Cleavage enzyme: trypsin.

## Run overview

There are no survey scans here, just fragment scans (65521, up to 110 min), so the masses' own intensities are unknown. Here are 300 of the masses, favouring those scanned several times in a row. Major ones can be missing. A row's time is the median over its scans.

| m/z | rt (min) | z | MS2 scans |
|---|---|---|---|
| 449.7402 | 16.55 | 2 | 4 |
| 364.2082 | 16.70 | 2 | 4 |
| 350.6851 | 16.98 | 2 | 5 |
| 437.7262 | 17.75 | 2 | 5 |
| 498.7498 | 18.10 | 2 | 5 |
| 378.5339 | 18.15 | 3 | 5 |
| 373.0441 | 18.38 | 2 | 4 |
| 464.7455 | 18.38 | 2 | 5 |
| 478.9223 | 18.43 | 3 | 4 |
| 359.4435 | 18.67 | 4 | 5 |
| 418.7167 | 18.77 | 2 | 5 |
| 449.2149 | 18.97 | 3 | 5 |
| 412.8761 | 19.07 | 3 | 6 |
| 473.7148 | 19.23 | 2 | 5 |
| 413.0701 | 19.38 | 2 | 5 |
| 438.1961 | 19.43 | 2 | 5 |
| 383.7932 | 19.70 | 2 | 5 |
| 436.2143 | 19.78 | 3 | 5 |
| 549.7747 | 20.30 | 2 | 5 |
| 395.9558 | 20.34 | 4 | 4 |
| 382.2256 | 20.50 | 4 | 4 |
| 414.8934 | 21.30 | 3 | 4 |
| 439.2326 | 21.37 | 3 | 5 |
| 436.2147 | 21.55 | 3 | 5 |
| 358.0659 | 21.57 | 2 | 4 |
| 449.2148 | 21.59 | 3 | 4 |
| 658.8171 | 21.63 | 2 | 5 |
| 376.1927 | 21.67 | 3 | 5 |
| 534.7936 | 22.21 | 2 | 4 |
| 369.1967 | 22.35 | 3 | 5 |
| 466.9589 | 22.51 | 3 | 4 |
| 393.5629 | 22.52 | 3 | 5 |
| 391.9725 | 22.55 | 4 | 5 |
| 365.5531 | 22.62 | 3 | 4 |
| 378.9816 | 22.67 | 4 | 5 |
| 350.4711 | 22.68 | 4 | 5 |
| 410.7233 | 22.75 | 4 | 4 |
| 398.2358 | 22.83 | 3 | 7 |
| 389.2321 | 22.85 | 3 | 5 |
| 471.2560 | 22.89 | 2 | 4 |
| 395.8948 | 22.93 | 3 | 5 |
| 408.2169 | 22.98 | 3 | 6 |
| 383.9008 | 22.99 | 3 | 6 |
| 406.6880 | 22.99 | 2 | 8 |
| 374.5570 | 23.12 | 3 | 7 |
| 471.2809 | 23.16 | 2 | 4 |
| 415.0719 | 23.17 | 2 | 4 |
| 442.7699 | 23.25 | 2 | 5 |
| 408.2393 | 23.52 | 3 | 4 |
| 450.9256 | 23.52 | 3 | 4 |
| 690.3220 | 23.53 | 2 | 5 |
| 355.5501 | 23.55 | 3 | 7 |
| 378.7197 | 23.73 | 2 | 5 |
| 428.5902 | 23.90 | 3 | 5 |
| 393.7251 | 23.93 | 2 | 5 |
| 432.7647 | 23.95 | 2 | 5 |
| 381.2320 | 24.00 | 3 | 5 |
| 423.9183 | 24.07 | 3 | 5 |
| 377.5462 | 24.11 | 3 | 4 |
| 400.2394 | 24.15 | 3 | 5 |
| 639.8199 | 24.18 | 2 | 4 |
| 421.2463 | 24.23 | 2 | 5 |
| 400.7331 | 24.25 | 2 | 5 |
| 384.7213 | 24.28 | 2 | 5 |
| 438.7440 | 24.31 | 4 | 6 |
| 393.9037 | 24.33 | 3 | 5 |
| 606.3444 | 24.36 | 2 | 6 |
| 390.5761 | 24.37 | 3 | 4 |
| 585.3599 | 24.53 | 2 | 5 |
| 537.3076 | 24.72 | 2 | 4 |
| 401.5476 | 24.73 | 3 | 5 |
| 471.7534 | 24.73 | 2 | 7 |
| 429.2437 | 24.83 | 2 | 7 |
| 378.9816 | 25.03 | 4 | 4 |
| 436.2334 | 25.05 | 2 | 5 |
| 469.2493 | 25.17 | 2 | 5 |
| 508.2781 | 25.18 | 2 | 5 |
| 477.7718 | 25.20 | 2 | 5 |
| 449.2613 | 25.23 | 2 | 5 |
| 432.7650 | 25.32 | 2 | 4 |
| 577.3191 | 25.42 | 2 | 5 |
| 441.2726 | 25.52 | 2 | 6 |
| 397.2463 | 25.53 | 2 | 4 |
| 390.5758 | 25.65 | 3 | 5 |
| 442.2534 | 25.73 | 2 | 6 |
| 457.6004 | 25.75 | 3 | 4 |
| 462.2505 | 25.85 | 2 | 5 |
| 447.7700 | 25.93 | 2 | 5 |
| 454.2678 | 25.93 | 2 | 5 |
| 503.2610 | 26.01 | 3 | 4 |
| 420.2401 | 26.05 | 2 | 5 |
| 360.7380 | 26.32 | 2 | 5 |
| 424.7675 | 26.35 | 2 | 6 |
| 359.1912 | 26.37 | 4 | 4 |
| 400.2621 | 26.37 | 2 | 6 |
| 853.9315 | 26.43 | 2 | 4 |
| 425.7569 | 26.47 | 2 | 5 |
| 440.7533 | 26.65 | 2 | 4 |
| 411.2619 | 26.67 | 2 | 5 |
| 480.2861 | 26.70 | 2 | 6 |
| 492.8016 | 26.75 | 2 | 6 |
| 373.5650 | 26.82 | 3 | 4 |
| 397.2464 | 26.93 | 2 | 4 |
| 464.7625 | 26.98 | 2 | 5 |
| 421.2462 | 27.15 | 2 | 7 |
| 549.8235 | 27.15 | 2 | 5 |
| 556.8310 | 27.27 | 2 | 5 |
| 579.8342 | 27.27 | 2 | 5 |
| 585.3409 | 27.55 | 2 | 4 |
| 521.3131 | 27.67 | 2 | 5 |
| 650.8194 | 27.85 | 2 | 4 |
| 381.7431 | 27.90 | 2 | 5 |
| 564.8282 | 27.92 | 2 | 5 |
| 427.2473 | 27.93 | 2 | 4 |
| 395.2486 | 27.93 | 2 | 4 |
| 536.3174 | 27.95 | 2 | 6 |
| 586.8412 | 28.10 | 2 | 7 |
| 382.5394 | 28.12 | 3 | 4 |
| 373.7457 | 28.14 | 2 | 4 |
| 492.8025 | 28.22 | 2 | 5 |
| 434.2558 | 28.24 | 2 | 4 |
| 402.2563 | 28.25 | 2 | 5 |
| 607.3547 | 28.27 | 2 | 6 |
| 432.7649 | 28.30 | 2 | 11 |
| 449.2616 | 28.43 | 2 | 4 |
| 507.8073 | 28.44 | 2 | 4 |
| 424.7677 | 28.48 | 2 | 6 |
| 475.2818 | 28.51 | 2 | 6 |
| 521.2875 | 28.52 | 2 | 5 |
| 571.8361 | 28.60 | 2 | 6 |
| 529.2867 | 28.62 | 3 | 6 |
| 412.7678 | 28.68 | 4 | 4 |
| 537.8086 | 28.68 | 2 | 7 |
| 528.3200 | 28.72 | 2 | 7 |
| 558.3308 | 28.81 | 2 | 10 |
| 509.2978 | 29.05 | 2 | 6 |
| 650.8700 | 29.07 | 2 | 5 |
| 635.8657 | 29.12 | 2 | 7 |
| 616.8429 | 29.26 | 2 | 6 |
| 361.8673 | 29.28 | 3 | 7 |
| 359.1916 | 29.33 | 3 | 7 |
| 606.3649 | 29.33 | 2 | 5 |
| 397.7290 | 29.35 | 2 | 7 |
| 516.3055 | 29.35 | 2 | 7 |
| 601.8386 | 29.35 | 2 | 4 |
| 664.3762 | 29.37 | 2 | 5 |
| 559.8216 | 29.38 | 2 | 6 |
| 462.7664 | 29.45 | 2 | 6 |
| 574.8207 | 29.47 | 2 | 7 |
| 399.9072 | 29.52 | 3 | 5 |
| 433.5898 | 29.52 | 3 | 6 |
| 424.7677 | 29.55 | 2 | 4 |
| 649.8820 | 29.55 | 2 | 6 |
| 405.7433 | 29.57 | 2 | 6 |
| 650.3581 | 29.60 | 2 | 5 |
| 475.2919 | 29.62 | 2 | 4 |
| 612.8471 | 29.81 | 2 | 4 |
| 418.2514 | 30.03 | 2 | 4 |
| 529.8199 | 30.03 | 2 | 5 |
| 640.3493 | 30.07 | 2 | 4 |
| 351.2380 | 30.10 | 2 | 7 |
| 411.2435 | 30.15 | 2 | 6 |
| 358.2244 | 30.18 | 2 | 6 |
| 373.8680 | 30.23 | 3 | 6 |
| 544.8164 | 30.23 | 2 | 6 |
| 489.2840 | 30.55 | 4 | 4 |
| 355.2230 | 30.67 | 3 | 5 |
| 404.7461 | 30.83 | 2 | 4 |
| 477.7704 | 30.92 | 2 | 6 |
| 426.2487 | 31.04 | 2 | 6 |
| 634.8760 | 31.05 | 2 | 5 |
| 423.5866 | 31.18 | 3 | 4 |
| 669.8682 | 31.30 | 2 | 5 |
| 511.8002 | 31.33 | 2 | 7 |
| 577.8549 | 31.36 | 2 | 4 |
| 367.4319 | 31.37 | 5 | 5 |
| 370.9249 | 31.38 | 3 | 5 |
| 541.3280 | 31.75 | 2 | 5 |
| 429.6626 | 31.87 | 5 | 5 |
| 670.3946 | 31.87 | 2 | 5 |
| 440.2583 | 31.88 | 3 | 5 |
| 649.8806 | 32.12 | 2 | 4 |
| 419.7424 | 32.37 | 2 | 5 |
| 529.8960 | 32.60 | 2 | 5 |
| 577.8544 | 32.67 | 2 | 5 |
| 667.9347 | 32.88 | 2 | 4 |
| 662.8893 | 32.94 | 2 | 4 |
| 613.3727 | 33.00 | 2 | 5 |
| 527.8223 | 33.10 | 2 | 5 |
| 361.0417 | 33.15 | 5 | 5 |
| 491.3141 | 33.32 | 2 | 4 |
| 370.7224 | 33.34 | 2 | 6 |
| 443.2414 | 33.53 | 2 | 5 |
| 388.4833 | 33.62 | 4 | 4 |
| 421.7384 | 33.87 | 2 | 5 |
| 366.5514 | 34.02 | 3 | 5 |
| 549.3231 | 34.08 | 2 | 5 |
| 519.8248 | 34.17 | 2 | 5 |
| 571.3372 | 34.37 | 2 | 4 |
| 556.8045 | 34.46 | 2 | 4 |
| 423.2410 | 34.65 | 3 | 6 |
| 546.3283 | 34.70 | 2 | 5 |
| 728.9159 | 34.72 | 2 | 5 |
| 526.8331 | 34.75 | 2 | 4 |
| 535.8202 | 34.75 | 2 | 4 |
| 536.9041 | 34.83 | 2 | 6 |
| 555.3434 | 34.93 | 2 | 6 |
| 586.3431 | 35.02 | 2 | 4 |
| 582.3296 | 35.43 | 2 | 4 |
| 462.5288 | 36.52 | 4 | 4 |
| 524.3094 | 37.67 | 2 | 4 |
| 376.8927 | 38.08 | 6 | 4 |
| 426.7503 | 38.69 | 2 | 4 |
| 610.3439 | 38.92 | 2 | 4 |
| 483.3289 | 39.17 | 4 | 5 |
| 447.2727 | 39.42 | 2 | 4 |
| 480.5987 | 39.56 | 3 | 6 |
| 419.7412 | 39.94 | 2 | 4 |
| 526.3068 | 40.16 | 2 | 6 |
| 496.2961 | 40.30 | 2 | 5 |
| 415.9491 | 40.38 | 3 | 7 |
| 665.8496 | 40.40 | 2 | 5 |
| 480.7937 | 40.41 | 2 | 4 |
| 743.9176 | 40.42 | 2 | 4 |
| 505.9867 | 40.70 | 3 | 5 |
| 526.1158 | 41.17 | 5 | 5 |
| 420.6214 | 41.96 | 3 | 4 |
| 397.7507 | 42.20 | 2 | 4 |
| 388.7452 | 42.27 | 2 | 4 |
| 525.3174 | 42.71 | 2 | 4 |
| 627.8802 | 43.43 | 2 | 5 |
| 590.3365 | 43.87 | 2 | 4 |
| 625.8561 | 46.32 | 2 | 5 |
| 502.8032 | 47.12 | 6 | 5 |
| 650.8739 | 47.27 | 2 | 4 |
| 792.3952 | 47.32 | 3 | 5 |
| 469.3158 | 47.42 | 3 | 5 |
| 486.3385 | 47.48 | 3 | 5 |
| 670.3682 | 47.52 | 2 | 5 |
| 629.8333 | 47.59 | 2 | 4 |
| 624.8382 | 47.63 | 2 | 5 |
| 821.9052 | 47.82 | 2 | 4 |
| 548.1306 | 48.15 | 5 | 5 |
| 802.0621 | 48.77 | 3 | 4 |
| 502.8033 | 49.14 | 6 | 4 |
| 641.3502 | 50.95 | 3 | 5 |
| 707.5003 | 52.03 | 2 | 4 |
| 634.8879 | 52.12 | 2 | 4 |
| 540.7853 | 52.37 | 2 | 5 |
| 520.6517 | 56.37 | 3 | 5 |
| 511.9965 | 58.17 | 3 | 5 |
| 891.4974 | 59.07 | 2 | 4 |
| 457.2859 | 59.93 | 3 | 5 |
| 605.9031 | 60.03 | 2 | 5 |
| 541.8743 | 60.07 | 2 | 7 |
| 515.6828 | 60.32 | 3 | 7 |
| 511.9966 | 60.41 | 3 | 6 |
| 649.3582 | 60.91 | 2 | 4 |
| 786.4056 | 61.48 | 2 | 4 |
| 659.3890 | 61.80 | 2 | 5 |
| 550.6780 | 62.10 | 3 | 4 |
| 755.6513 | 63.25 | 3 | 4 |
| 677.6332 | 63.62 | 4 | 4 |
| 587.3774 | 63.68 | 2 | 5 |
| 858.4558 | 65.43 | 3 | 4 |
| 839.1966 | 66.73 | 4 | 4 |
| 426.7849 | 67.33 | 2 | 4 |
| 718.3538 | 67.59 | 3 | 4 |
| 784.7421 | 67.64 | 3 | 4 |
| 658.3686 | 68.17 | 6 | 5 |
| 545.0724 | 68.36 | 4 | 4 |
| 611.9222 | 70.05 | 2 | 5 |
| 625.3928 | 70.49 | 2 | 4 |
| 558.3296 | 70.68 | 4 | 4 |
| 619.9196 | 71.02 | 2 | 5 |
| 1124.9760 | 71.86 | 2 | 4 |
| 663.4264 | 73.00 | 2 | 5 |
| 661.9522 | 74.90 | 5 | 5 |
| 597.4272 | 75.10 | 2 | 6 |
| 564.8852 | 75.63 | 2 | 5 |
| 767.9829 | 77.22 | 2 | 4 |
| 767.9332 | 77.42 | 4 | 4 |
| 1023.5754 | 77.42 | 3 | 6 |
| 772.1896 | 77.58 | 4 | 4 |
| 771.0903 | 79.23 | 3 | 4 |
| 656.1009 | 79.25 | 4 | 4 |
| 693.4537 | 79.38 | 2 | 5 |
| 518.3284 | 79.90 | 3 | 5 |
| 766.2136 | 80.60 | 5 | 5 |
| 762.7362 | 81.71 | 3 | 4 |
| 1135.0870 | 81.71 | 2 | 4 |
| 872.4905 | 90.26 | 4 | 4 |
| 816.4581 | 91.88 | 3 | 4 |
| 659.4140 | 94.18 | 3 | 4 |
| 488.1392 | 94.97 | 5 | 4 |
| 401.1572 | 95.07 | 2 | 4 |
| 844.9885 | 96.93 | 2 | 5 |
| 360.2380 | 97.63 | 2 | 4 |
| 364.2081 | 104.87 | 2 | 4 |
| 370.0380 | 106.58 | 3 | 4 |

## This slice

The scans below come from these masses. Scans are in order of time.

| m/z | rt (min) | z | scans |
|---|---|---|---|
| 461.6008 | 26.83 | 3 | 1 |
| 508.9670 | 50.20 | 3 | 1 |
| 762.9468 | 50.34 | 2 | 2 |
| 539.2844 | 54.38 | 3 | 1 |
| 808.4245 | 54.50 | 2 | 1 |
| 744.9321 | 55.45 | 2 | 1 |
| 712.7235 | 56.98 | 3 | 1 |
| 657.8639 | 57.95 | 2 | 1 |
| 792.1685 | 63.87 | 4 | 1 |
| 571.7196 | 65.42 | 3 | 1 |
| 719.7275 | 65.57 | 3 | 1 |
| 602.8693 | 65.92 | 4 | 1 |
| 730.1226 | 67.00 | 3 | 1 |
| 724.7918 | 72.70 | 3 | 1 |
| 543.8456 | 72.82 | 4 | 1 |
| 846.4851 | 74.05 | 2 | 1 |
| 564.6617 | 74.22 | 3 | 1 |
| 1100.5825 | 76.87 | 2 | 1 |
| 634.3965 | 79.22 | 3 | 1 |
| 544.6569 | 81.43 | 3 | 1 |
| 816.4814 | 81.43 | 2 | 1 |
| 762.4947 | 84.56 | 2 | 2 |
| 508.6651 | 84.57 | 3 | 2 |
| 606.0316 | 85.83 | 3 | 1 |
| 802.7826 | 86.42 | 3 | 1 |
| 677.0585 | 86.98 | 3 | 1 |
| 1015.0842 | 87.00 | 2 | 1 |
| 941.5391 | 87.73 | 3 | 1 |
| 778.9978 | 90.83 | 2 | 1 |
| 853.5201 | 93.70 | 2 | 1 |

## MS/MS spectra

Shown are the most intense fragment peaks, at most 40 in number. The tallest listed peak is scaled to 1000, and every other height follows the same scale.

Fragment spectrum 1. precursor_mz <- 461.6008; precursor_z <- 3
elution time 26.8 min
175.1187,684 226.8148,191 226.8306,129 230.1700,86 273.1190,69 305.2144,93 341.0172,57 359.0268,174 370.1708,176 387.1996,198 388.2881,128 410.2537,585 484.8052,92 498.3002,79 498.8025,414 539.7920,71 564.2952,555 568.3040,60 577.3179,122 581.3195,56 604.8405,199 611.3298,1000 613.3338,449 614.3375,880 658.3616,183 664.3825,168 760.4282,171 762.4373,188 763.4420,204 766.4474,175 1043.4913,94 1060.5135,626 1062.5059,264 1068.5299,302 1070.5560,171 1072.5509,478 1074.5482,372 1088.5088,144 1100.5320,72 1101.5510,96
Matched peaks: [(175.12, "y1"), (387.20, "y3"), (410.25, "y4++"), (564.30, "b3"), (498.80, "b4++"), (604.84, "b6++"), (273.12, "y2-NH3"), (370.17, "y3-NH3"), (305.21, "intact tag")]
ID: (+304.21)-GSDK(+304.21)PDR (outside chance, 35%)

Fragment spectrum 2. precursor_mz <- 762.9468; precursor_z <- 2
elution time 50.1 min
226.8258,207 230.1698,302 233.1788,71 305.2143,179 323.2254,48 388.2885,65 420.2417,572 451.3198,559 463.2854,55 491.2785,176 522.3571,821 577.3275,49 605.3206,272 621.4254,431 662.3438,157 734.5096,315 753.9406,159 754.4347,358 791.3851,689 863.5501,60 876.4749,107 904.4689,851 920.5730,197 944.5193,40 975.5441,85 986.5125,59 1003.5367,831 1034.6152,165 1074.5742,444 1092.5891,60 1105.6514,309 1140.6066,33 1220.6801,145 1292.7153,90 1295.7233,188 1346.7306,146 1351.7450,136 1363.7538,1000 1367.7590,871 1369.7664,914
Matched peaks: [(451.32, "y1"), (522.36, "y2"), (621.43, "y3"), (734.51, "y4"), (863.55, "y5"), (920.57, "y6"), (1034.62, "y7"), (1105.65, "y8"), (420.24, "b1"), (491.28, "b2"), (605.32, "b3"), (662.34, "b4"), (791.39, "b5"), (904.47, "b6"), (1003.54, "b7"), (1074.57, "b8"), (986.51, "b7-NH3"), (463.29, "a2"), (577.33, "a3"), (876.47, "a6"), (975.54, "a7"), (753.94, "precursor-H2O++"), (754.43, "precursor-NH3++"), (305.21, "intact tag")]
ID: (+304.21)-DANGELVAK(+304.21) (secure, 99%)

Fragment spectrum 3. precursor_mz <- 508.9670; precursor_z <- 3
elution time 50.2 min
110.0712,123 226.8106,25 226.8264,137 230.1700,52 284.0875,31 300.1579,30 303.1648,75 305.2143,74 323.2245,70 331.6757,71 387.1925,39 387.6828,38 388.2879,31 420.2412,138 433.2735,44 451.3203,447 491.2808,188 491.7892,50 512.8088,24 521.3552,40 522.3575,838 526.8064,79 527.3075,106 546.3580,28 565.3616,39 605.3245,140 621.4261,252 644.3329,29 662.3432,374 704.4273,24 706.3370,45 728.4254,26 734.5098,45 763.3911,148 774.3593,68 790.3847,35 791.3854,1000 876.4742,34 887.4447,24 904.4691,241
Same neutral mass as scan 2, at another charge and at about the same time. Shared peaks include scan 2's b3, b4, b5, b6, y1, y2, y3 and y4.
Matched peaks: [(451.32, "y1"), (522.36, "y2"), (621.43, "y3"), (734.51, "y4"), (420.24, "b1"), (491.28, "b2"), (605.32, "b3"), (662.34, "b4"), (791.39, "b5"), (904.47, "b6"), (644.33, "b4-H2O"), (774.36, "b5-NH3"), (887.44, "b6-NH3"), (763.39, "a5"), (876.47, "a6"), (300.16, "internal GEL"), (305.21, "intact tag")]
ID: (+304.21)-DANGELVAK(+304.21) (secure, 99%)

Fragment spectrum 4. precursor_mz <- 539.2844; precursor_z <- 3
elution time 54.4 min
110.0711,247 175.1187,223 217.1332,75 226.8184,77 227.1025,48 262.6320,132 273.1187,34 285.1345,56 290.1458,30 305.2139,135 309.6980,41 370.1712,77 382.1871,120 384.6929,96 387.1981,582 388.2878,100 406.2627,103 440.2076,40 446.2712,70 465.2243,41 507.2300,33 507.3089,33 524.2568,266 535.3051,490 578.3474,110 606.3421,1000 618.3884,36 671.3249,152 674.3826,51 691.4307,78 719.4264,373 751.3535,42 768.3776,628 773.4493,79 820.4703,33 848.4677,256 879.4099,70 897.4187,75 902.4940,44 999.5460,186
Matched peaks: [(175.12, "y1"), (290.15, "y2"), (387.20, "y3"), (524.26, "y4"), (262.63, "y4++"), (671.32, "y5"), (768.38, "y6"), (384.69, "y6++"), (897.42, "y7"), (406.26, "b1"), (535.31, "b2"), (606.34, "b3"), (719.43, "b4"), (848.47, "b5"), (273.12, "y2-NH3"), (370.17, "y3-NH3"), (507.23, "y4-NH3"), (751.35, "y6-NH3"), (879.41, "y7-H2O"), (440.21, "y7-H2O++"), (507.31, "a2"), (578.35, "a3"), (691.43, "a4"), (820.47, "a5"), (227.10, "internal EP"), (285.13, "internal FH"), (382.19, "internal PFH"), (110.07, "Imm-H"), (305.21, "intact tag")]
ID: (+304.21)-TEALEPFHPDR (secure, 99%)

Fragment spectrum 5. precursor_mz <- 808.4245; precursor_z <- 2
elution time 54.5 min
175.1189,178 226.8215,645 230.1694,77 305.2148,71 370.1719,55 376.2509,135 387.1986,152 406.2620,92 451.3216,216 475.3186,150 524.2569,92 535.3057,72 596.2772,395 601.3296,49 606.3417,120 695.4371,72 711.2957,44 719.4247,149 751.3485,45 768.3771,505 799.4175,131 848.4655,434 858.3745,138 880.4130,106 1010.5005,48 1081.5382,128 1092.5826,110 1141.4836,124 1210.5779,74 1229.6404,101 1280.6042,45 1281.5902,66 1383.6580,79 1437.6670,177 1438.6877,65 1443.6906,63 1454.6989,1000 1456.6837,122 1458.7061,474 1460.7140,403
Same neutral mass as scan 4, in a different charge state and at about the same time. Shared peaks include scan 4's b2, b3, b4, b5, y1, y3, y4 and y6.
Matched peaks: [(175.12, "y1"), (387.20, "y3"), (524.26, "y4"), (768.38, "y6"), (1010.50, "y8"), (1081.54, "y9"), (1210.58, "y10"), (406.26, "b1"), (535.31, "b2"), (606.34, "b3"), (719.42, "b4"), (848.47, "b5"), (1092.58, "b7"), (1229.64, "b8"), (370.17, "y3-NH3"), (751.35, "y6-NH3"), (799.42, "precursor-H2O++"), (305.21, "intact tag")]
ID: (+304.21)-TEALEPFHPDR (secure, 99%)

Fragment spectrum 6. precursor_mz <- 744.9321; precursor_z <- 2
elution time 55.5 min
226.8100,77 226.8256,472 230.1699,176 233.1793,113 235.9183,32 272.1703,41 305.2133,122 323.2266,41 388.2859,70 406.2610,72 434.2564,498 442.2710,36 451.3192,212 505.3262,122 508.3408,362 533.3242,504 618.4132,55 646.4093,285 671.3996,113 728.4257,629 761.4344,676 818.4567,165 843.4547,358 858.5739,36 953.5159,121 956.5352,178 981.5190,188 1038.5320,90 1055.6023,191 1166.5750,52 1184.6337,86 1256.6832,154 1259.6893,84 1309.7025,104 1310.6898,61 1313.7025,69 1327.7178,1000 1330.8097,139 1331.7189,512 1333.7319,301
Matched peaks: [(451.32, "y1"), (508.34, "y2"), (671.40, "y3"), (728.43, "y4"), (843.45, "y5"), (956.54, "y6"), (1055.60, "y7"), (434.26, "b1"), (533.32, "b2"), (646.41, "b3"), (761.43, "b4"), (818.46, "b5"), (981.52, "b6"), (1038.53, "b7"), (406.26, "a1"), (505.33, "a2"), (618.41, "a3"), (305.21, "intact tag")]
ID: (+304.21)-EVIDGYGK(+304.21) (secure, 99%)

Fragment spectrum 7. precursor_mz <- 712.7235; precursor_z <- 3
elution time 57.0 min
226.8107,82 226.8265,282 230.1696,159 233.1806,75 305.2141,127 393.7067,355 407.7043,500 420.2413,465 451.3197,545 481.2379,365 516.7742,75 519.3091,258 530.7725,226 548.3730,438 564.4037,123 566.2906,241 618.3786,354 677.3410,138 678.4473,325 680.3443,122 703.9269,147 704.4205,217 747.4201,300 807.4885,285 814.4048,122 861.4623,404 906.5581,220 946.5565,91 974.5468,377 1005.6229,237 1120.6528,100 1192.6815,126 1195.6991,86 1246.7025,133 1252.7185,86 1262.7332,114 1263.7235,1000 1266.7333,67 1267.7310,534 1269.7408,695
Matched peaks: [(451.32, "y1"), (548.37, "y2"), (677.34, "b3"), (814.40, "b4"), (407.70, "b4++"), (481.24, "b5++"), (530.77, "b6++"), (566.29, "b7++"), (680.34, "b9++"), (305.21, "intact tag")]
ID: (+304.21)-EQDHFVALDTQPK(+304.21) (secure, 99%)
Probable co-eluting peptide: (+304.21)-DVVENIK(+304.21) [z=2] - b2 519.31, y2 564.40, b3 618.38, y3 678.45, b4 747.42, y4 807.49, b5 861.46, y5 906.56, b6 974.55, y6 1005.62

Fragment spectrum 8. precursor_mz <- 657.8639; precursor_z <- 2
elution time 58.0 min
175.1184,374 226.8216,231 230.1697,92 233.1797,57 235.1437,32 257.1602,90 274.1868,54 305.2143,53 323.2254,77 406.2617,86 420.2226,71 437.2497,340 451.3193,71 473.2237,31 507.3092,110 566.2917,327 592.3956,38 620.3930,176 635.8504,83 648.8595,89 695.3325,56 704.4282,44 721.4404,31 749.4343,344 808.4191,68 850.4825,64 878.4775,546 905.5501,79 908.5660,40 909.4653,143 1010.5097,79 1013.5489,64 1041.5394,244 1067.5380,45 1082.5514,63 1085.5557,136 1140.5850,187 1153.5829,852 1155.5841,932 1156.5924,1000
Matched peaks: [(175.12, "y1"), (274.19, "y2"), (437.25, "y3"), (566.29, "y4"), (695.33, "y5"), (808.42, "y6"), (909.47, "y7"), (406.26, "b1"), (507.31, "b2"), (620.39, "b3"), (749.43, "b4"), (878.48, "b5"), (1041.54, "b6"), (257.16, "y2-NH3"), (420.22, "y3-NH3"), (592.40, "a3"), (721.44, "a4"), (850.48, "a5"), (1013.55, "a6"), (648.86, "precursor-H2O++"), (473.22, "internal TLEE"), (305.21, "intact tag")]
ID: (+304.21)-TTLEEYVR (secure, 99%)

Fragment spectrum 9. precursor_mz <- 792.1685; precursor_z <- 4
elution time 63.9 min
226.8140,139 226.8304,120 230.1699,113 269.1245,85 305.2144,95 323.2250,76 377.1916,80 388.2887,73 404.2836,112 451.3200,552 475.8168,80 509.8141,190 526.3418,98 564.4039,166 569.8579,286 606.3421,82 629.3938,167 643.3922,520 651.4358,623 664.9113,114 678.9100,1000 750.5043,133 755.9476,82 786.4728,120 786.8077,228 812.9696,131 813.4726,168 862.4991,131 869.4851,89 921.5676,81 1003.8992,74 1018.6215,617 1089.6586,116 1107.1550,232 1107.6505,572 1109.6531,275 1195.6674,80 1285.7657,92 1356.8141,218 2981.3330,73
Matched peaks: [(451.32, "y1"), (869.49, "y11++"), (606.34, "b3"), (305.21, "intact tag")]
ID: (+304.21)-SDVM(+15.99)VVGFDGTPDGEK(+304.21)AVNDGK(+304.21) (uncertain, 60%)

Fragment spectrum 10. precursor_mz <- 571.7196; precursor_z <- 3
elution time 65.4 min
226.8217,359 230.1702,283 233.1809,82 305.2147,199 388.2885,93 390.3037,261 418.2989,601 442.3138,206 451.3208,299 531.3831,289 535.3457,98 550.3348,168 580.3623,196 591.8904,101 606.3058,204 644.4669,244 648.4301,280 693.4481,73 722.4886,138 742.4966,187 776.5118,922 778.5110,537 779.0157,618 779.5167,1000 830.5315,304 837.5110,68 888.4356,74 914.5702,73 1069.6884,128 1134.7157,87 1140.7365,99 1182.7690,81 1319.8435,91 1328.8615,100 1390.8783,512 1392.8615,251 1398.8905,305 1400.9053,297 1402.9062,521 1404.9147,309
Matched peaks: [(451.32, "y1"), (442.31, "y2++"), (1069.69, "y4"), (535.35, "y4++"), (1182.77, "y5"), (591.89, "y5++"), (648.43, "y6++"), (418.30, "b1"), (531.38, "b2"), (644.47, "b3"), (830.53, "b5"), (390.30, "a1"), (305.21, "intact tag")]
ID: (+304.21)-ILLDAK(+304.21)K(+304.21) (secure, 98%)

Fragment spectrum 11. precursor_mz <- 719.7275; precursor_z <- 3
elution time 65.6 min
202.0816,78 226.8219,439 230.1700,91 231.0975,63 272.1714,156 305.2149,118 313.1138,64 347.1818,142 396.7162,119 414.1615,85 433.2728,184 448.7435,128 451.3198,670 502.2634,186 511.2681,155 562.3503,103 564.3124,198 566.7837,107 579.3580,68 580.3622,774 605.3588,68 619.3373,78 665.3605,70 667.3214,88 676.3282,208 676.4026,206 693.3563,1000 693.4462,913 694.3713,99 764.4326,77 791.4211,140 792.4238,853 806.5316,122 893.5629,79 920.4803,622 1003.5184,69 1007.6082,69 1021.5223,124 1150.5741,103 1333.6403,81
Matched peaks: [(451.32, "y1"), (580.36, "y2"), (693.45, "y3"), (806.53, "y4"), (893.56, "y5"), (1007.61, "y6"), (433.27, "b1"), (564.31, "b2"), (693.36, "b3"), (792.42, "b4"), (920.48, "b5"), (1021.52, "b6"), (1150.57, "b7"), (562.35, "y2-H2O"), (676.33, "b3-NH3"), (1003.52, "b6-H2O"), (1333.64, "b9-H2O"), (665.36, "a3"), (764.43, "a4"), (202.08, "internal NS"), (231.10, "internal TE"), (305.21, "intact tag")]
ID: (+304.21)-QMEVQTENSILEK(+304.21) (secure, 99%)

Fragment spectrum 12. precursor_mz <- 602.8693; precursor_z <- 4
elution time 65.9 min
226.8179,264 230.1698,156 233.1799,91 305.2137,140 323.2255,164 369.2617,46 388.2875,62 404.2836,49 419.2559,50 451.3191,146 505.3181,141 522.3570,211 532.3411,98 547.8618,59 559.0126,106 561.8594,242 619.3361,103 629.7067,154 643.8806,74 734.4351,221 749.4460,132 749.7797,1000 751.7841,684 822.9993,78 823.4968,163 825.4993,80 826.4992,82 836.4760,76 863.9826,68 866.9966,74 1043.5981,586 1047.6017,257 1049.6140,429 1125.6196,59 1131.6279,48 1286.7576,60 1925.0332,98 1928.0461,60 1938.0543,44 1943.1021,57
Matched peaks: [(451.32, "y1"), (522.36, "y2"), (734.44, "y4"), (1286.76, "y8"), (643.88, "y8++"), (836.48, "y12++"), (369.26, "b1++"), (505.32, "b4++"), (561.86, "b5++"), (559.01, "b9+++"), (629.71, "b11+++"), (305.21, "intact tag")]
ID: (+304.21)-K(+304.21)NGTLPWLRPDAK(+304.21) (secure, 99%)

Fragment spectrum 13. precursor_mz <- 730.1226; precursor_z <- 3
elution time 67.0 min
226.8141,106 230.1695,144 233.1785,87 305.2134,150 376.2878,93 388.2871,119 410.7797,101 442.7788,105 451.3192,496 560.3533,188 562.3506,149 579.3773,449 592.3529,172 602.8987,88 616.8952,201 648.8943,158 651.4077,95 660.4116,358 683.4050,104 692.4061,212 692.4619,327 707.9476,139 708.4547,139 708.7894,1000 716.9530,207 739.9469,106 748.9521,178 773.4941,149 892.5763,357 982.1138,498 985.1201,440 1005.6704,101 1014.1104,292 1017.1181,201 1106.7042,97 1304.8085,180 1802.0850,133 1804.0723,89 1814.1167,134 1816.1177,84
Matched peaks: [(451.32, "y1"), (579.38, "y2"), (692.46, "y3"), (892.58, "y5"), (1106.70, "y7"), (1304.81, "y9"), (442.78, "b2++"), (592.35, "b5++"), (648.89, "b6++"), (692.41, "b7++"), (748.95, "b8++"), (562.35, "y2-NH3"), (683.41, "b7-H2O++"), (739.95, "b8-H2O++"), (708.79, "precursor-CH4SO+++"), (305.21, "intact tag")]
ID: (+304.21)-M(+15.99)K(+304.21)PTTISLLQK(+304.21) (secure, 99%)

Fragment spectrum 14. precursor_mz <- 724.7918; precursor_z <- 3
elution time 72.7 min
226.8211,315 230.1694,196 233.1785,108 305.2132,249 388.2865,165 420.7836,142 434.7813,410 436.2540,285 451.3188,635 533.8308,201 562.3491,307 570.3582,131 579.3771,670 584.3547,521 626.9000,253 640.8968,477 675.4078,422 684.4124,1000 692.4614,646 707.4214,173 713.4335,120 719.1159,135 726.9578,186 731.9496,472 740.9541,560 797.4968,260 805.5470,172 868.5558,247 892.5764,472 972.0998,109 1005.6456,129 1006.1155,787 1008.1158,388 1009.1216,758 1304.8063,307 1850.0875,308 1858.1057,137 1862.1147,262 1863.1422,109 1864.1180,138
Relative to scan 13, the neutral mass is about 15.99 Da lighter. The peaks in common include scan 13's y1, y2, y3, y5 and y9. Shifted by that mass, divided by the ion's charge: scan 13's b2++ to 434.78, b5++ to 584.35, b6++ to 640.90, b7++ to 684.41, b8++ to 740.95.
Matched peaks: [(451.32, "y1"), (579.38, "y2"), (692.46, "y3"), (805.55, "y4"), (892.58, "y5"), (1304.81, "y9"), (436.25, "b1"), (868.56, "b2"), (434.78, "b2++"), (533.83, "b4++"), (584.35, "b5++"), (640.90, "b6++"), (684.41, "b7++"), (740.95, "b8++"), (797.50, "b9++"), (562.35, "y2-NH3"), (675.41, "b7-H2O++"), (731.95, "b8-H2O++"), (719.12, "precursor-NH3+++"), (305.21, "intact tag")]
ID: (+304.21)-MK(+304.21)PTTISLLQK(+304.21) (secure, 99%)

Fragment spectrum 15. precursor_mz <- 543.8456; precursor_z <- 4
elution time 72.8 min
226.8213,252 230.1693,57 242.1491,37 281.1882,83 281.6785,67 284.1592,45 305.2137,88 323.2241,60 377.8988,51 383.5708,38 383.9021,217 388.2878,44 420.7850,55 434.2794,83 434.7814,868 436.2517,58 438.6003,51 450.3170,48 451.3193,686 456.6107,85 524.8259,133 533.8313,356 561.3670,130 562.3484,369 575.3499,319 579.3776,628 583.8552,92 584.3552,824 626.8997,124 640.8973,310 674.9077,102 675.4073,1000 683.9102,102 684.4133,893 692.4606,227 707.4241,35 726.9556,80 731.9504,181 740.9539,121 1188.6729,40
The same neutral mass as scan 14, at another charge and at about the same time. The peaks in common include scan 14's b4++, b5++, b6++, b7++, b8++, y1, y2 and y3.
Matched peaks: [(451.32, "y1"), (579.38, "y2"), (692.46, "y3"), (436.25, "b1"), (434.78, "b2++"), (533.83, "b4++"), (584.36, "b5++"), (640.90, "b6++"), (684.41, "b7++"), (740.95, "b8++"), (561.37, "y2-H2O"), (562.35, "y2-NH3"), (281.68, "y2-NH3++"), (524.83, "b4-H2O++"), (575.35, "b5-H2O++"), (675.41, "b7-H2O++"), (731.95, "b8-H2O++"), (242.15, "internal LQ"), (305.21, "intact tag")]
ID: (+304.21)-MK(+304.21)PTTISLLQK(+304.21) (secure, 99%)

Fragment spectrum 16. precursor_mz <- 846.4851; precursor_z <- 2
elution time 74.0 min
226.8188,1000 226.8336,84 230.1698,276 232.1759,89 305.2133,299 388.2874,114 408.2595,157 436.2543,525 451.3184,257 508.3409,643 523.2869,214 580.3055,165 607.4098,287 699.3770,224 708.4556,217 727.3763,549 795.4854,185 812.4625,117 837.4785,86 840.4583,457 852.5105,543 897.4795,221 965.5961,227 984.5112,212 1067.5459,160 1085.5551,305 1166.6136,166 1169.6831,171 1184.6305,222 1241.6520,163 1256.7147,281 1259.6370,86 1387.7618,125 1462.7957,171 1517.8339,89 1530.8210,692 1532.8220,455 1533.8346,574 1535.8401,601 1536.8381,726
Matched peaks: [(451.32, "y1"), (508.34, "y2"), (607.41, "y3"), (708.46, "y4"), (795.49, "y5"), (852.51, "y6"), (965.60, "y7"), (1169.68, "y9"), (1256.71, "y10"), (436.25, "b1"), (523.29, "b2"), (580.31, "b3"), (727.38, "b4"), (840.46, "b5"), (897.48, "b6"), (984.51, "b7"), (1085.56, "b8"), (1184.63, "b9"), (1241.65, "b10"), (1067.55, "b8-H2O"), (1166.61, "b9-H2O"), (408.26, "a1"), (699.38, "a4"), (812.46, "a5"), (837.48, "precursor-H2O++"), (305.21, "intact tag")]
ID: (+304.21)-MSGFLGSTVGK(+304.21) (secure, 99%)

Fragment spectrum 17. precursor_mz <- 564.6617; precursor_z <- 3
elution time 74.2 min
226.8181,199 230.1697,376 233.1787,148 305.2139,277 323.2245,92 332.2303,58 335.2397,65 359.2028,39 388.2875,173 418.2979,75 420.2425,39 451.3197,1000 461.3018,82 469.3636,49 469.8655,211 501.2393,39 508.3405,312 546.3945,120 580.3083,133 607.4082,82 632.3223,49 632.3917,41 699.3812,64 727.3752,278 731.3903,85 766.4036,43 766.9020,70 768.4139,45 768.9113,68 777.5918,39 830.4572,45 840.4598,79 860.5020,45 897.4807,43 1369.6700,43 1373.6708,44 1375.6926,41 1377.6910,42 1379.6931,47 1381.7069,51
The same neutral mass as scan 16, at another charge and at about the same time. Recurring here: scan 16's b3, b4, b5, b6, y1, y2 and y3.
Matched peaks: [(451.32, "y1"), (508.34, "y2"), (607.41, "y3"), (580.31, "b3"), (727.38, "b4"), (840.46, "b5"), (897.48, "b6"), (699.38, "a4"), (305.21, "intact tag")]
ID: (+304.21)-MSGFLGSTVGK(+304.21) (secure, 99%)

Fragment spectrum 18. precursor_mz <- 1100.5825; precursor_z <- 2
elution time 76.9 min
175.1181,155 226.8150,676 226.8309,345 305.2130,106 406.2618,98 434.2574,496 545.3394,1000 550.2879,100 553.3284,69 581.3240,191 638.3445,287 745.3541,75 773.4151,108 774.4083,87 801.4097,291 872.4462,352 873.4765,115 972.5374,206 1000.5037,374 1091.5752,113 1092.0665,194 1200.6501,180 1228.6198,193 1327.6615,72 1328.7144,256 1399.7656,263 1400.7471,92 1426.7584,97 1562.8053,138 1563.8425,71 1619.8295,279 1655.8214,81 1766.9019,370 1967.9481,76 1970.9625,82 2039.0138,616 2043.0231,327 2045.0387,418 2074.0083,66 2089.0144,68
Matched peaks: [(175.12, "y1"), (545.34, "y5"), (774.41, "y7"), (873.48, "y8"), (972.54, "y9"), (1200.65, "y11"), (1328.71, "y12"), (1399.77, "y13"), (1562.81, "y14"), (1619.83, "y15"), (1766.90, "y16"), (434.26, "b1"), (581.32, "b2"), (638.34, "b3"), (801.41, "b4"), (872.45, "b5"), (1000.50, "b6"), (1228.62, "b8"), (1426.76, "b10"), (1655.82, "b12"), (406.26, "a1"), (553.33, "a2"), (773.42, "a4"), (1091.58, "precursor-H2O++"), (1092.07, "precursor-NH3++"), (305.21, "intact tag")]
ID: (+304.21)-EFGYAQVEVVNDSALVR (secure, 99%)

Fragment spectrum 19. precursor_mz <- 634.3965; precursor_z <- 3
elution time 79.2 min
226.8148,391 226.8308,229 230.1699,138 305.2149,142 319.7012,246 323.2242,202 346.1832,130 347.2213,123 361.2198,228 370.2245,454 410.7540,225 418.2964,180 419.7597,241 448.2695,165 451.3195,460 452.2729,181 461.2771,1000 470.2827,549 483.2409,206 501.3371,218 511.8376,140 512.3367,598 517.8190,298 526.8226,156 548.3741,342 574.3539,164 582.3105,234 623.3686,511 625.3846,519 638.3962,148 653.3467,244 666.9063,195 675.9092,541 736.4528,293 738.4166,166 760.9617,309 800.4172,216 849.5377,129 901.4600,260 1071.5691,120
Matched peaks: [(451.32, "y1"), (623.37, "y3"), (736.45, "y4"), (849.54, "y5"), (501.34, "b2"), (638.40, "b3"), (319.70, "b3++"), (370.22, "b4++"), (419.76, "b5++"), (470.28, "b6++"), (526.82, "b7++"), (361.22, "b4-H2O++"), (410.75, "b5-H2O++"), (461.28, "b6-H2O++"), (517.82, "b7-H2O++"), (305.21, "intact tag")]
ID: (+304.21)-PVHTVTLLLGDK(+304.21) (secure, 99%)

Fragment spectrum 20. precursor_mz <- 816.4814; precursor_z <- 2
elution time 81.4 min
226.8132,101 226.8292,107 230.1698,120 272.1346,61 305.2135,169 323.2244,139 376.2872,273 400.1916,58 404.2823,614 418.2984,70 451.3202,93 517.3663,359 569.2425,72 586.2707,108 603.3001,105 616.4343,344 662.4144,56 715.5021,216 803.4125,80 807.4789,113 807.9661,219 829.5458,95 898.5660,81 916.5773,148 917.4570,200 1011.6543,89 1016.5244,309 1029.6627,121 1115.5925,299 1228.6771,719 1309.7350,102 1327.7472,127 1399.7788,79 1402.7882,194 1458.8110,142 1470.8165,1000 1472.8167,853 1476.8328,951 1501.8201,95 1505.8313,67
Matched peaks: [(603.30, "y4"), (803.41, "y6"), (917.46, "y7"), (1016.52, "y8"), (1115.59, "y9"), (1228.68, "y10"), (404.28, "b1"), (517.37, "b2"), (616.43, "b3"), (715.50, "b4"), (829.55, "b5"), (916.58, "b6"), (1029.66, "b7"), (272.13, "y2-NH3"), (400.19, "y3-NH3"), (586.27, "y4-NH3"), (898.57, "b6-H2O"), (1011.65, "b7-H2O"), (376.29, "a1"), (807.48, "precursor-H2O++"), (807.97, "precursor-NH3++"), (305.21, "intact tag")]
ID: (+304.21)-VLVVNSIWQNR (secure, 99%)

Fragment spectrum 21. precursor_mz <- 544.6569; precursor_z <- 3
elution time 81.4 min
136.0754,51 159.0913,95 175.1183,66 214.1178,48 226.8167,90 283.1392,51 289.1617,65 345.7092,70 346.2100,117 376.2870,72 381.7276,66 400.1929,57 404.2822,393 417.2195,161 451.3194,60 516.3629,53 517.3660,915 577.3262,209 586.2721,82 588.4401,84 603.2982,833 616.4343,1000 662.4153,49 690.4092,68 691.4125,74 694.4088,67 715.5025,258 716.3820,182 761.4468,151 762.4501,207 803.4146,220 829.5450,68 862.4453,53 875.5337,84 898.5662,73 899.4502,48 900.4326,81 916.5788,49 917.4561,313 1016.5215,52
The same neutral mass as scan 20, at another charge and at about the same time. Recurring here: that scan's b3, b4, b5, b6, y4, y6, y7 and y8.
Matched peaks: [(175.12, "y1"), (289.16, "y2"), (417.22, "y3"), (603.30, "y4"), (716.38, "y5"), (803.41, "y6"), (917.46, "y7"), (1016.52, "y8"), (404.28, "b1"), (517.37, "b2"), (616.43, "b3"), (715.50, "b4"), (829.55, "b5"), (916.58, "b6"), (400.19, "y3-NH3"), (586.27, "y4-NH3"), (899.45, "y7-H2O"), (900.43, "y7-NH3"), (898.57, "b6-H2O"), (376.29, "a1"), (588.44, "a3"), (214.12, "internal VN"), (159.09, "Imm-W")]
ID: (+304.21)-VLVVNSIWQNR (secure, 99%)

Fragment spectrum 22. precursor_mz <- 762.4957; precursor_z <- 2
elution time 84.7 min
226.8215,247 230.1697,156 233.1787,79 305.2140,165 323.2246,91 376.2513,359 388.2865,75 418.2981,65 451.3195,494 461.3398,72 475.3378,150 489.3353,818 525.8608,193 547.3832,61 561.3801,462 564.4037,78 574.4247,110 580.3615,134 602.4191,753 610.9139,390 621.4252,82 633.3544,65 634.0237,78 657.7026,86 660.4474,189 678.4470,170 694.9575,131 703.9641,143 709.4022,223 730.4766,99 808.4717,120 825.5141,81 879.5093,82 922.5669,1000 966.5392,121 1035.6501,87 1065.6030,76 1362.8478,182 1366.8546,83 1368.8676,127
Matched peaks: [(451.32, "y1"), (564.40, "y2"), (621.43, "y3"), (678.45, "y4"), (825.51, "y5"), (922.57, "y6"), (1035.65, "y7"), (376.25, "b1"), (489.34, "b2"), (602.42, "b3"), (461.34, "a2"), (574.42, "a3"), (305.21, "intact tag")]
ID: (+304.21)-ALIPFGGIK(+304.21) (uncertain, 50%); else (+304.21)-AIIPFGGIK(+304.21) (uncertain, 50%)
Leucine and isoleucine cannot be told apart here.

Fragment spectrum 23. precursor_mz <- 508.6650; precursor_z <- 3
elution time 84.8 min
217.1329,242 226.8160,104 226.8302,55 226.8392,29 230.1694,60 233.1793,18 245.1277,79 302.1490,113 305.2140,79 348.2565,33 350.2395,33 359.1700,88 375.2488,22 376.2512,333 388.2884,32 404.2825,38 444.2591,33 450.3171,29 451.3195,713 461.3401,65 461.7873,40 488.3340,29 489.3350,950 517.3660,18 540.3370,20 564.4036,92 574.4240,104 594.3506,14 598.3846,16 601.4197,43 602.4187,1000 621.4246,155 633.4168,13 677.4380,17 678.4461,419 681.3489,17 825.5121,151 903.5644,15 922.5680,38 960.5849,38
Matched peaks: [(451.32, "y1"), (564.40, "y2"), (621.42, "y3"), (678.45, "y4"), (825.51, "y5"), (922.57, "y6"), (461.79, "y6++"), (376.25, "b1"), (489.34, "b2"), (602.42, "b3"), (903.56, "b6"), (960.58, "b7"), (348.26, "a1"), (461.34, "a2"), (574.42, "a3"), (217.13, "internal PF-CO"), (245.13, "internal PF"), (302.15, "internal PFG"), (359.17, "internal PFGG"), (305.21, "intact tag")]
ID: (+304.21)-ALIPFGGIK(+304.21) (uncertain, 50%); else (+304.21)-AIIPFGGIK(+304.21) (uncertain, 50%)
Leucine and isoleucine cannot be told apart here.

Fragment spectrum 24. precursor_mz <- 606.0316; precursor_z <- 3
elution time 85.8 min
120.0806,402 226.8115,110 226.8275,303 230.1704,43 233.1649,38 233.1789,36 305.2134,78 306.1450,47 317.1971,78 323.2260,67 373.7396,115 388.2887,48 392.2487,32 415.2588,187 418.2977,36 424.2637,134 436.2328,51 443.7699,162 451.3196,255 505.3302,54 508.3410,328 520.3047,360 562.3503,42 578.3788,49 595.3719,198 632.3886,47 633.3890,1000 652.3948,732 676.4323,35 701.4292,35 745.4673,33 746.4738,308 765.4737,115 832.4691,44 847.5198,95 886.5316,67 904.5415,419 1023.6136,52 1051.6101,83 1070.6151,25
Matched peaks: [(451.32, "y1"), (508.34, "y2"), (595.37, "y3"), (652.39, "y4"), (765.47, "y5"), (1070.62, "y8"), (520.30, "b2"), (633.39, "b3"), (746.47, "b4"), (847.52, "b5"), (904.54, "b6"), (1051.61, "b7"), (886.53, "b6-H2O"), (1023.61, "a7"), (306.15, "internal TGF"), (120.08, "Imm-F"), (305.21, "intact tag")]
ID: (+304.21)-TNLITGFLGSGK(+304.21) (secure, 99%)

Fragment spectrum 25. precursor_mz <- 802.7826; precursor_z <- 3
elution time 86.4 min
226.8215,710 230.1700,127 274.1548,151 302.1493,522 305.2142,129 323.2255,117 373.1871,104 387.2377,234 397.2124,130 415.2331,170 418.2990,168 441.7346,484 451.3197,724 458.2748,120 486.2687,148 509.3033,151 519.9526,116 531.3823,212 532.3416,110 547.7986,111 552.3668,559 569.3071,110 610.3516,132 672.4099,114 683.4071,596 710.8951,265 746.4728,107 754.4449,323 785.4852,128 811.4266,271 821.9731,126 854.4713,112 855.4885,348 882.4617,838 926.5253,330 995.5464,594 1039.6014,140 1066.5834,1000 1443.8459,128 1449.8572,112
Matched peaks: [(451.32, "y1"), (552.37, "y2"), (683.41, "y3"), (754.44, "y4"), (855.49, "y5"), (926.53, "y6"), (509.30, "b2"), (610.35, "b3"), (811.43, "b5"), (882.46, "b6"), (995.55, "b7"), (1066.58, "b8"), (854.47, "a6"), (302.15, "internal PGF"), (373.19, "internal APGF"), (415.23, "internal PGFI"), (486.27, "internal PGFIA"), (305.21, "intact tag")]
ID: (+304.21)-GFTSNAIAPGFIATAMTK(+304.21) (secure, 99%)

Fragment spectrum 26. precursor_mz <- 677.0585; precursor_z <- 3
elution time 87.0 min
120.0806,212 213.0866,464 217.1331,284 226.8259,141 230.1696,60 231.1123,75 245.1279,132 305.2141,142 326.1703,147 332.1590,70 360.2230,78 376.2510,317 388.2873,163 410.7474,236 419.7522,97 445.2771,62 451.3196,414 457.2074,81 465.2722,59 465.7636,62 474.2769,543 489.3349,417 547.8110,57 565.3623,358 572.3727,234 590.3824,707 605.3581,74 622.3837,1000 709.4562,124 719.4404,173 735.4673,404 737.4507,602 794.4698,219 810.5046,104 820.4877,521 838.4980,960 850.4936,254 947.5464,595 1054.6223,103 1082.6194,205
Matched peaks: [(451.32, "y1"), (565.36, "y2"), (622.38, "y3"), (735.47, "y4"), (850.49, "y5"), (947.55, "y6"), (474.28, "y6++"), (547.81, "y7++"), (376.25, "b1"), (489.33, "b2"), (590.38, "b3"), (737.45, "b4"), (838.50, "b5"), (1082.62, "b7"), (605.36, "y3-NH3"), (465.27, "y6-H2O++"), (465.76, "y6-NH3++"), (572.37, "b3-H2O"), (719.44, "b4-H2O"), (820.49, "b5-H2O"), (709.46, "a4"), (810.50, "a5"), (1054.62, "a7"), (213.09, "internal PD"), (217.13, "internal PF-CO"), (245.13, "internal PF"), (326.17, "internal PDL"), (457.21, "internal PFPD"), (120.08, "Imm-F"), (305.21, "intact tag")]
ID: (+304.21)-ALTFTPFPDLGNK(+304.21) (secure, 99%)

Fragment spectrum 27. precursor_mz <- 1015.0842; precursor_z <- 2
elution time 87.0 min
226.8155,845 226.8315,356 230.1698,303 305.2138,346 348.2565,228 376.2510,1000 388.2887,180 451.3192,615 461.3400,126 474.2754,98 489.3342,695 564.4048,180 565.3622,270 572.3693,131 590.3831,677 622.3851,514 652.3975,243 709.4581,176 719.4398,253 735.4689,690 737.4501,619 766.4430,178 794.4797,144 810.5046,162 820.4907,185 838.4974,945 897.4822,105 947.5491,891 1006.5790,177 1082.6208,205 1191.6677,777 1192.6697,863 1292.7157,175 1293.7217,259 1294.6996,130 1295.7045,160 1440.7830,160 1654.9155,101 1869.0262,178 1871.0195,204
Same neutral mass as scan 26, in a different charge state and at about the same time. Recurring here: that scan's b5, b7, y1, y2, y3, y4, y6 and y6++.
Matched peaks: [(451.32, "y1"), (565.36, "y2"), (622.39, "y3"), (735.47, "y4"), (947.55, "y6"), (474.28, "y6++"), (1191.67, "y8"), (1292.72, "y9"), (376.25, "b1"), (489.33, "b2"), (590.38, "b3"), (737.45, "b4"), (838.50, "b5"), (1082.62, "b7"), (1294.70, "b9"), (572.37, "b3-H2O"), (719.44, "b4-H2O"), (820.49, "b5-H2O"), (348.26, "a1"), (461.34, "a2"), (709.46, "a4"), (810.50, "a5"), (1006.58, "precursor-NH3++"), (305.21, "intact tag"), (1192.67, "y8 13C"), (1293.72, "y9 13C"), (1295.70, "b9 13C")]
ID: (+304.21)-ALTFTPFPDLGNK(+304.21) (secure, 99%)

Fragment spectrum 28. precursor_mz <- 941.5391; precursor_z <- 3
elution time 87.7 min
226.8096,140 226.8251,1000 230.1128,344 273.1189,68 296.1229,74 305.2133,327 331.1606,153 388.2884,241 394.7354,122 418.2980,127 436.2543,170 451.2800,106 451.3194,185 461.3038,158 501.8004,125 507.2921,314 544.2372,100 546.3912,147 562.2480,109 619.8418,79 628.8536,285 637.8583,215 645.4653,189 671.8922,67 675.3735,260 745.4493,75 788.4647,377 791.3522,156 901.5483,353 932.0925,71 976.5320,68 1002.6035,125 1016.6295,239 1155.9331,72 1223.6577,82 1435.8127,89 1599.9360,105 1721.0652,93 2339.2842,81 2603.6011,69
Matched peaks: [(230.11, "y2"), (331.16, "y3"), (791.35, "y7"), (1223.66, "y8"), (1435.81, "y10"), (436.25, "b1"), (507.29, "b2"), (675.37, "b4"), (788.46, "b5"), (901.55, "b6"), (1002.60, "b7"), (1599.94, "b13"), (1016.63, "b14++"), (273.12, "internal TGN"), (562.25, "internal PSEFT"), (645.47, "internal VIK(+304.21)"), (305.21, "intact tag")]
ID: (+304.21)-MAPALLTGNTIVIK(+304.21)PSEFTPN (secure, 99%)

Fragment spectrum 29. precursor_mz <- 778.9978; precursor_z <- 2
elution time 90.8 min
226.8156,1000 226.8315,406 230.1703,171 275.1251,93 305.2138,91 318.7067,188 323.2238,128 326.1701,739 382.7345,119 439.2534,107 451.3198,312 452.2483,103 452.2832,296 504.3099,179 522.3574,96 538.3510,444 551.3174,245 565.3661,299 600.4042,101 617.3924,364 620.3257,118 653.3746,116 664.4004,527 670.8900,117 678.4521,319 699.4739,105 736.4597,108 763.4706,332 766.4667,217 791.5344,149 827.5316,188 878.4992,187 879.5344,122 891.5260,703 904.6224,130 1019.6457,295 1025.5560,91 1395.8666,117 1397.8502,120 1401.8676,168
Matched peaks: [(451.32, "y1"), (538.35, "y2"), (653.37, "y3"), (766.47, "y4"), (452.28, "b1"), (565.37, "b2"), (678.45, "b3"), (791.53, "b4"), (904.62, "b5"), (1019.65, "b6"), (305.21, "intact tag")]
ID: (+304.21)-FLILLDSK(+304.21) (secure, 99%)

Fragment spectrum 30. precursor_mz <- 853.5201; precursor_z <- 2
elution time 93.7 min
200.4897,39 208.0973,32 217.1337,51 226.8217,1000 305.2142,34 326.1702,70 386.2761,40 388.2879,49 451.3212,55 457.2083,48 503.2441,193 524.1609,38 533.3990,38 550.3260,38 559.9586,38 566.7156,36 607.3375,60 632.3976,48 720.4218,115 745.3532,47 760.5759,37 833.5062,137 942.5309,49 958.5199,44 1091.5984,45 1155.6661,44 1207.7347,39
Matched peaks: nothing assigned
ID: no confident match

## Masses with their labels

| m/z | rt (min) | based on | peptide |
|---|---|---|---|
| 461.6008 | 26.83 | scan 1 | (+304.21)-GSDK(+304.21)PDR (only a guess) |
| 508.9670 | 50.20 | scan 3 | (+304.21)-DANGELVAK(+304.21) |
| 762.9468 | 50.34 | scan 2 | (+304.21)-DANGELVAK(+304.21) |
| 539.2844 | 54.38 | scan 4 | (+304.21)-TEALEPFHPDR |
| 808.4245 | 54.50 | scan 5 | (+304.21)-TEALEPFHPDR |
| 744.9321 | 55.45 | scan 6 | (+304.21)-EVIDGYGK(+304.21) |
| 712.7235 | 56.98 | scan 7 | (+304.21)-EQDHFVALDTQPK(+304.21) |
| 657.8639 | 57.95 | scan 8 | (+304.21)-TTLEEYVR |
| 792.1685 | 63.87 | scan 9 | (+304.21)-SDVM(+15.99)VVGFDGTPDGEK(+304.21)AVNDGK(+304.21) (uncertain) |
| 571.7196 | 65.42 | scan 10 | (+304.21)-ILLDAK(+304.21)K(+304.21) |
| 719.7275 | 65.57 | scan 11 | (+304.21)-QMEVQTENSILEK(+304.21) |
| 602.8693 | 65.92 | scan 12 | (+304.21)-K(+304.21)NGTLPWLRPDAK(+304.21) |
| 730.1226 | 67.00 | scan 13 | (+304.21)-M(+15.99)K(+304.21)PTTISLLQK(+304.21) |
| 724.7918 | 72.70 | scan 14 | (+304.21)-MK(+304.21)PTTISLLQK(+304.21) |
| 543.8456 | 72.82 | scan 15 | (+304.21)-MK(+304.21)PTTISLLQK(+304.21) |
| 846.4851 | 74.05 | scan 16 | (+304.21)-MSGFLGSTVGK(+304.21) |
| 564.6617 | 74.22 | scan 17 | (+304.21)-MSGFLGSTVGK(+304.21) |
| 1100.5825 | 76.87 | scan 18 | (+304.21)-EFGYAQVEVVNDSALVR |
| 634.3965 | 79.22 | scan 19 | (+304.21)-PVHTVTLLLGDK(+304.21) |
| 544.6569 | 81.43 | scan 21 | (+304.21)-VLVVNSIWQNR |
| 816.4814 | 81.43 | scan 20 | (+304.21)-VLVVNSIWQNR |
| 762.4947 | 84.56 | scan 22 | (+304.21)-ALIPFGGIK(+304.21) (I or L uncertain) |
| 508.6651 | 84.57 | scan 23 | (+304.21)-ALIPFGGIK(+304.21) (I or L uncertain) |
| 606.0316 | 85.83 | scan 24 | (+304.21)-TNLITGFLGSGK(+304.21) |
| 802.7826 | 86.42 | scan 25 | (+304.21)-GFTSNAIAPGFIATAMTK(+304.21) |
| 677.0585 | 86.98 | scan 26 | (+304.21)-ALTFTPFPDLGNK(+304.21) |
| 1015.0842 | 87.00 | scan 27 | (+304.21)-ALTFTPFPDLGNK(+304.21) |
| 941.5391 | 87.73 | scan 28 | (+304.21)-MAPALLTGNTIVIK(+304.21)PSEFTPN |
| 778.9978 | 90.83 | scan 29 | (+304.21)-FLILLDSK(+304.21) |
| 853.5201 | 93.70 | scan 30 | unknown |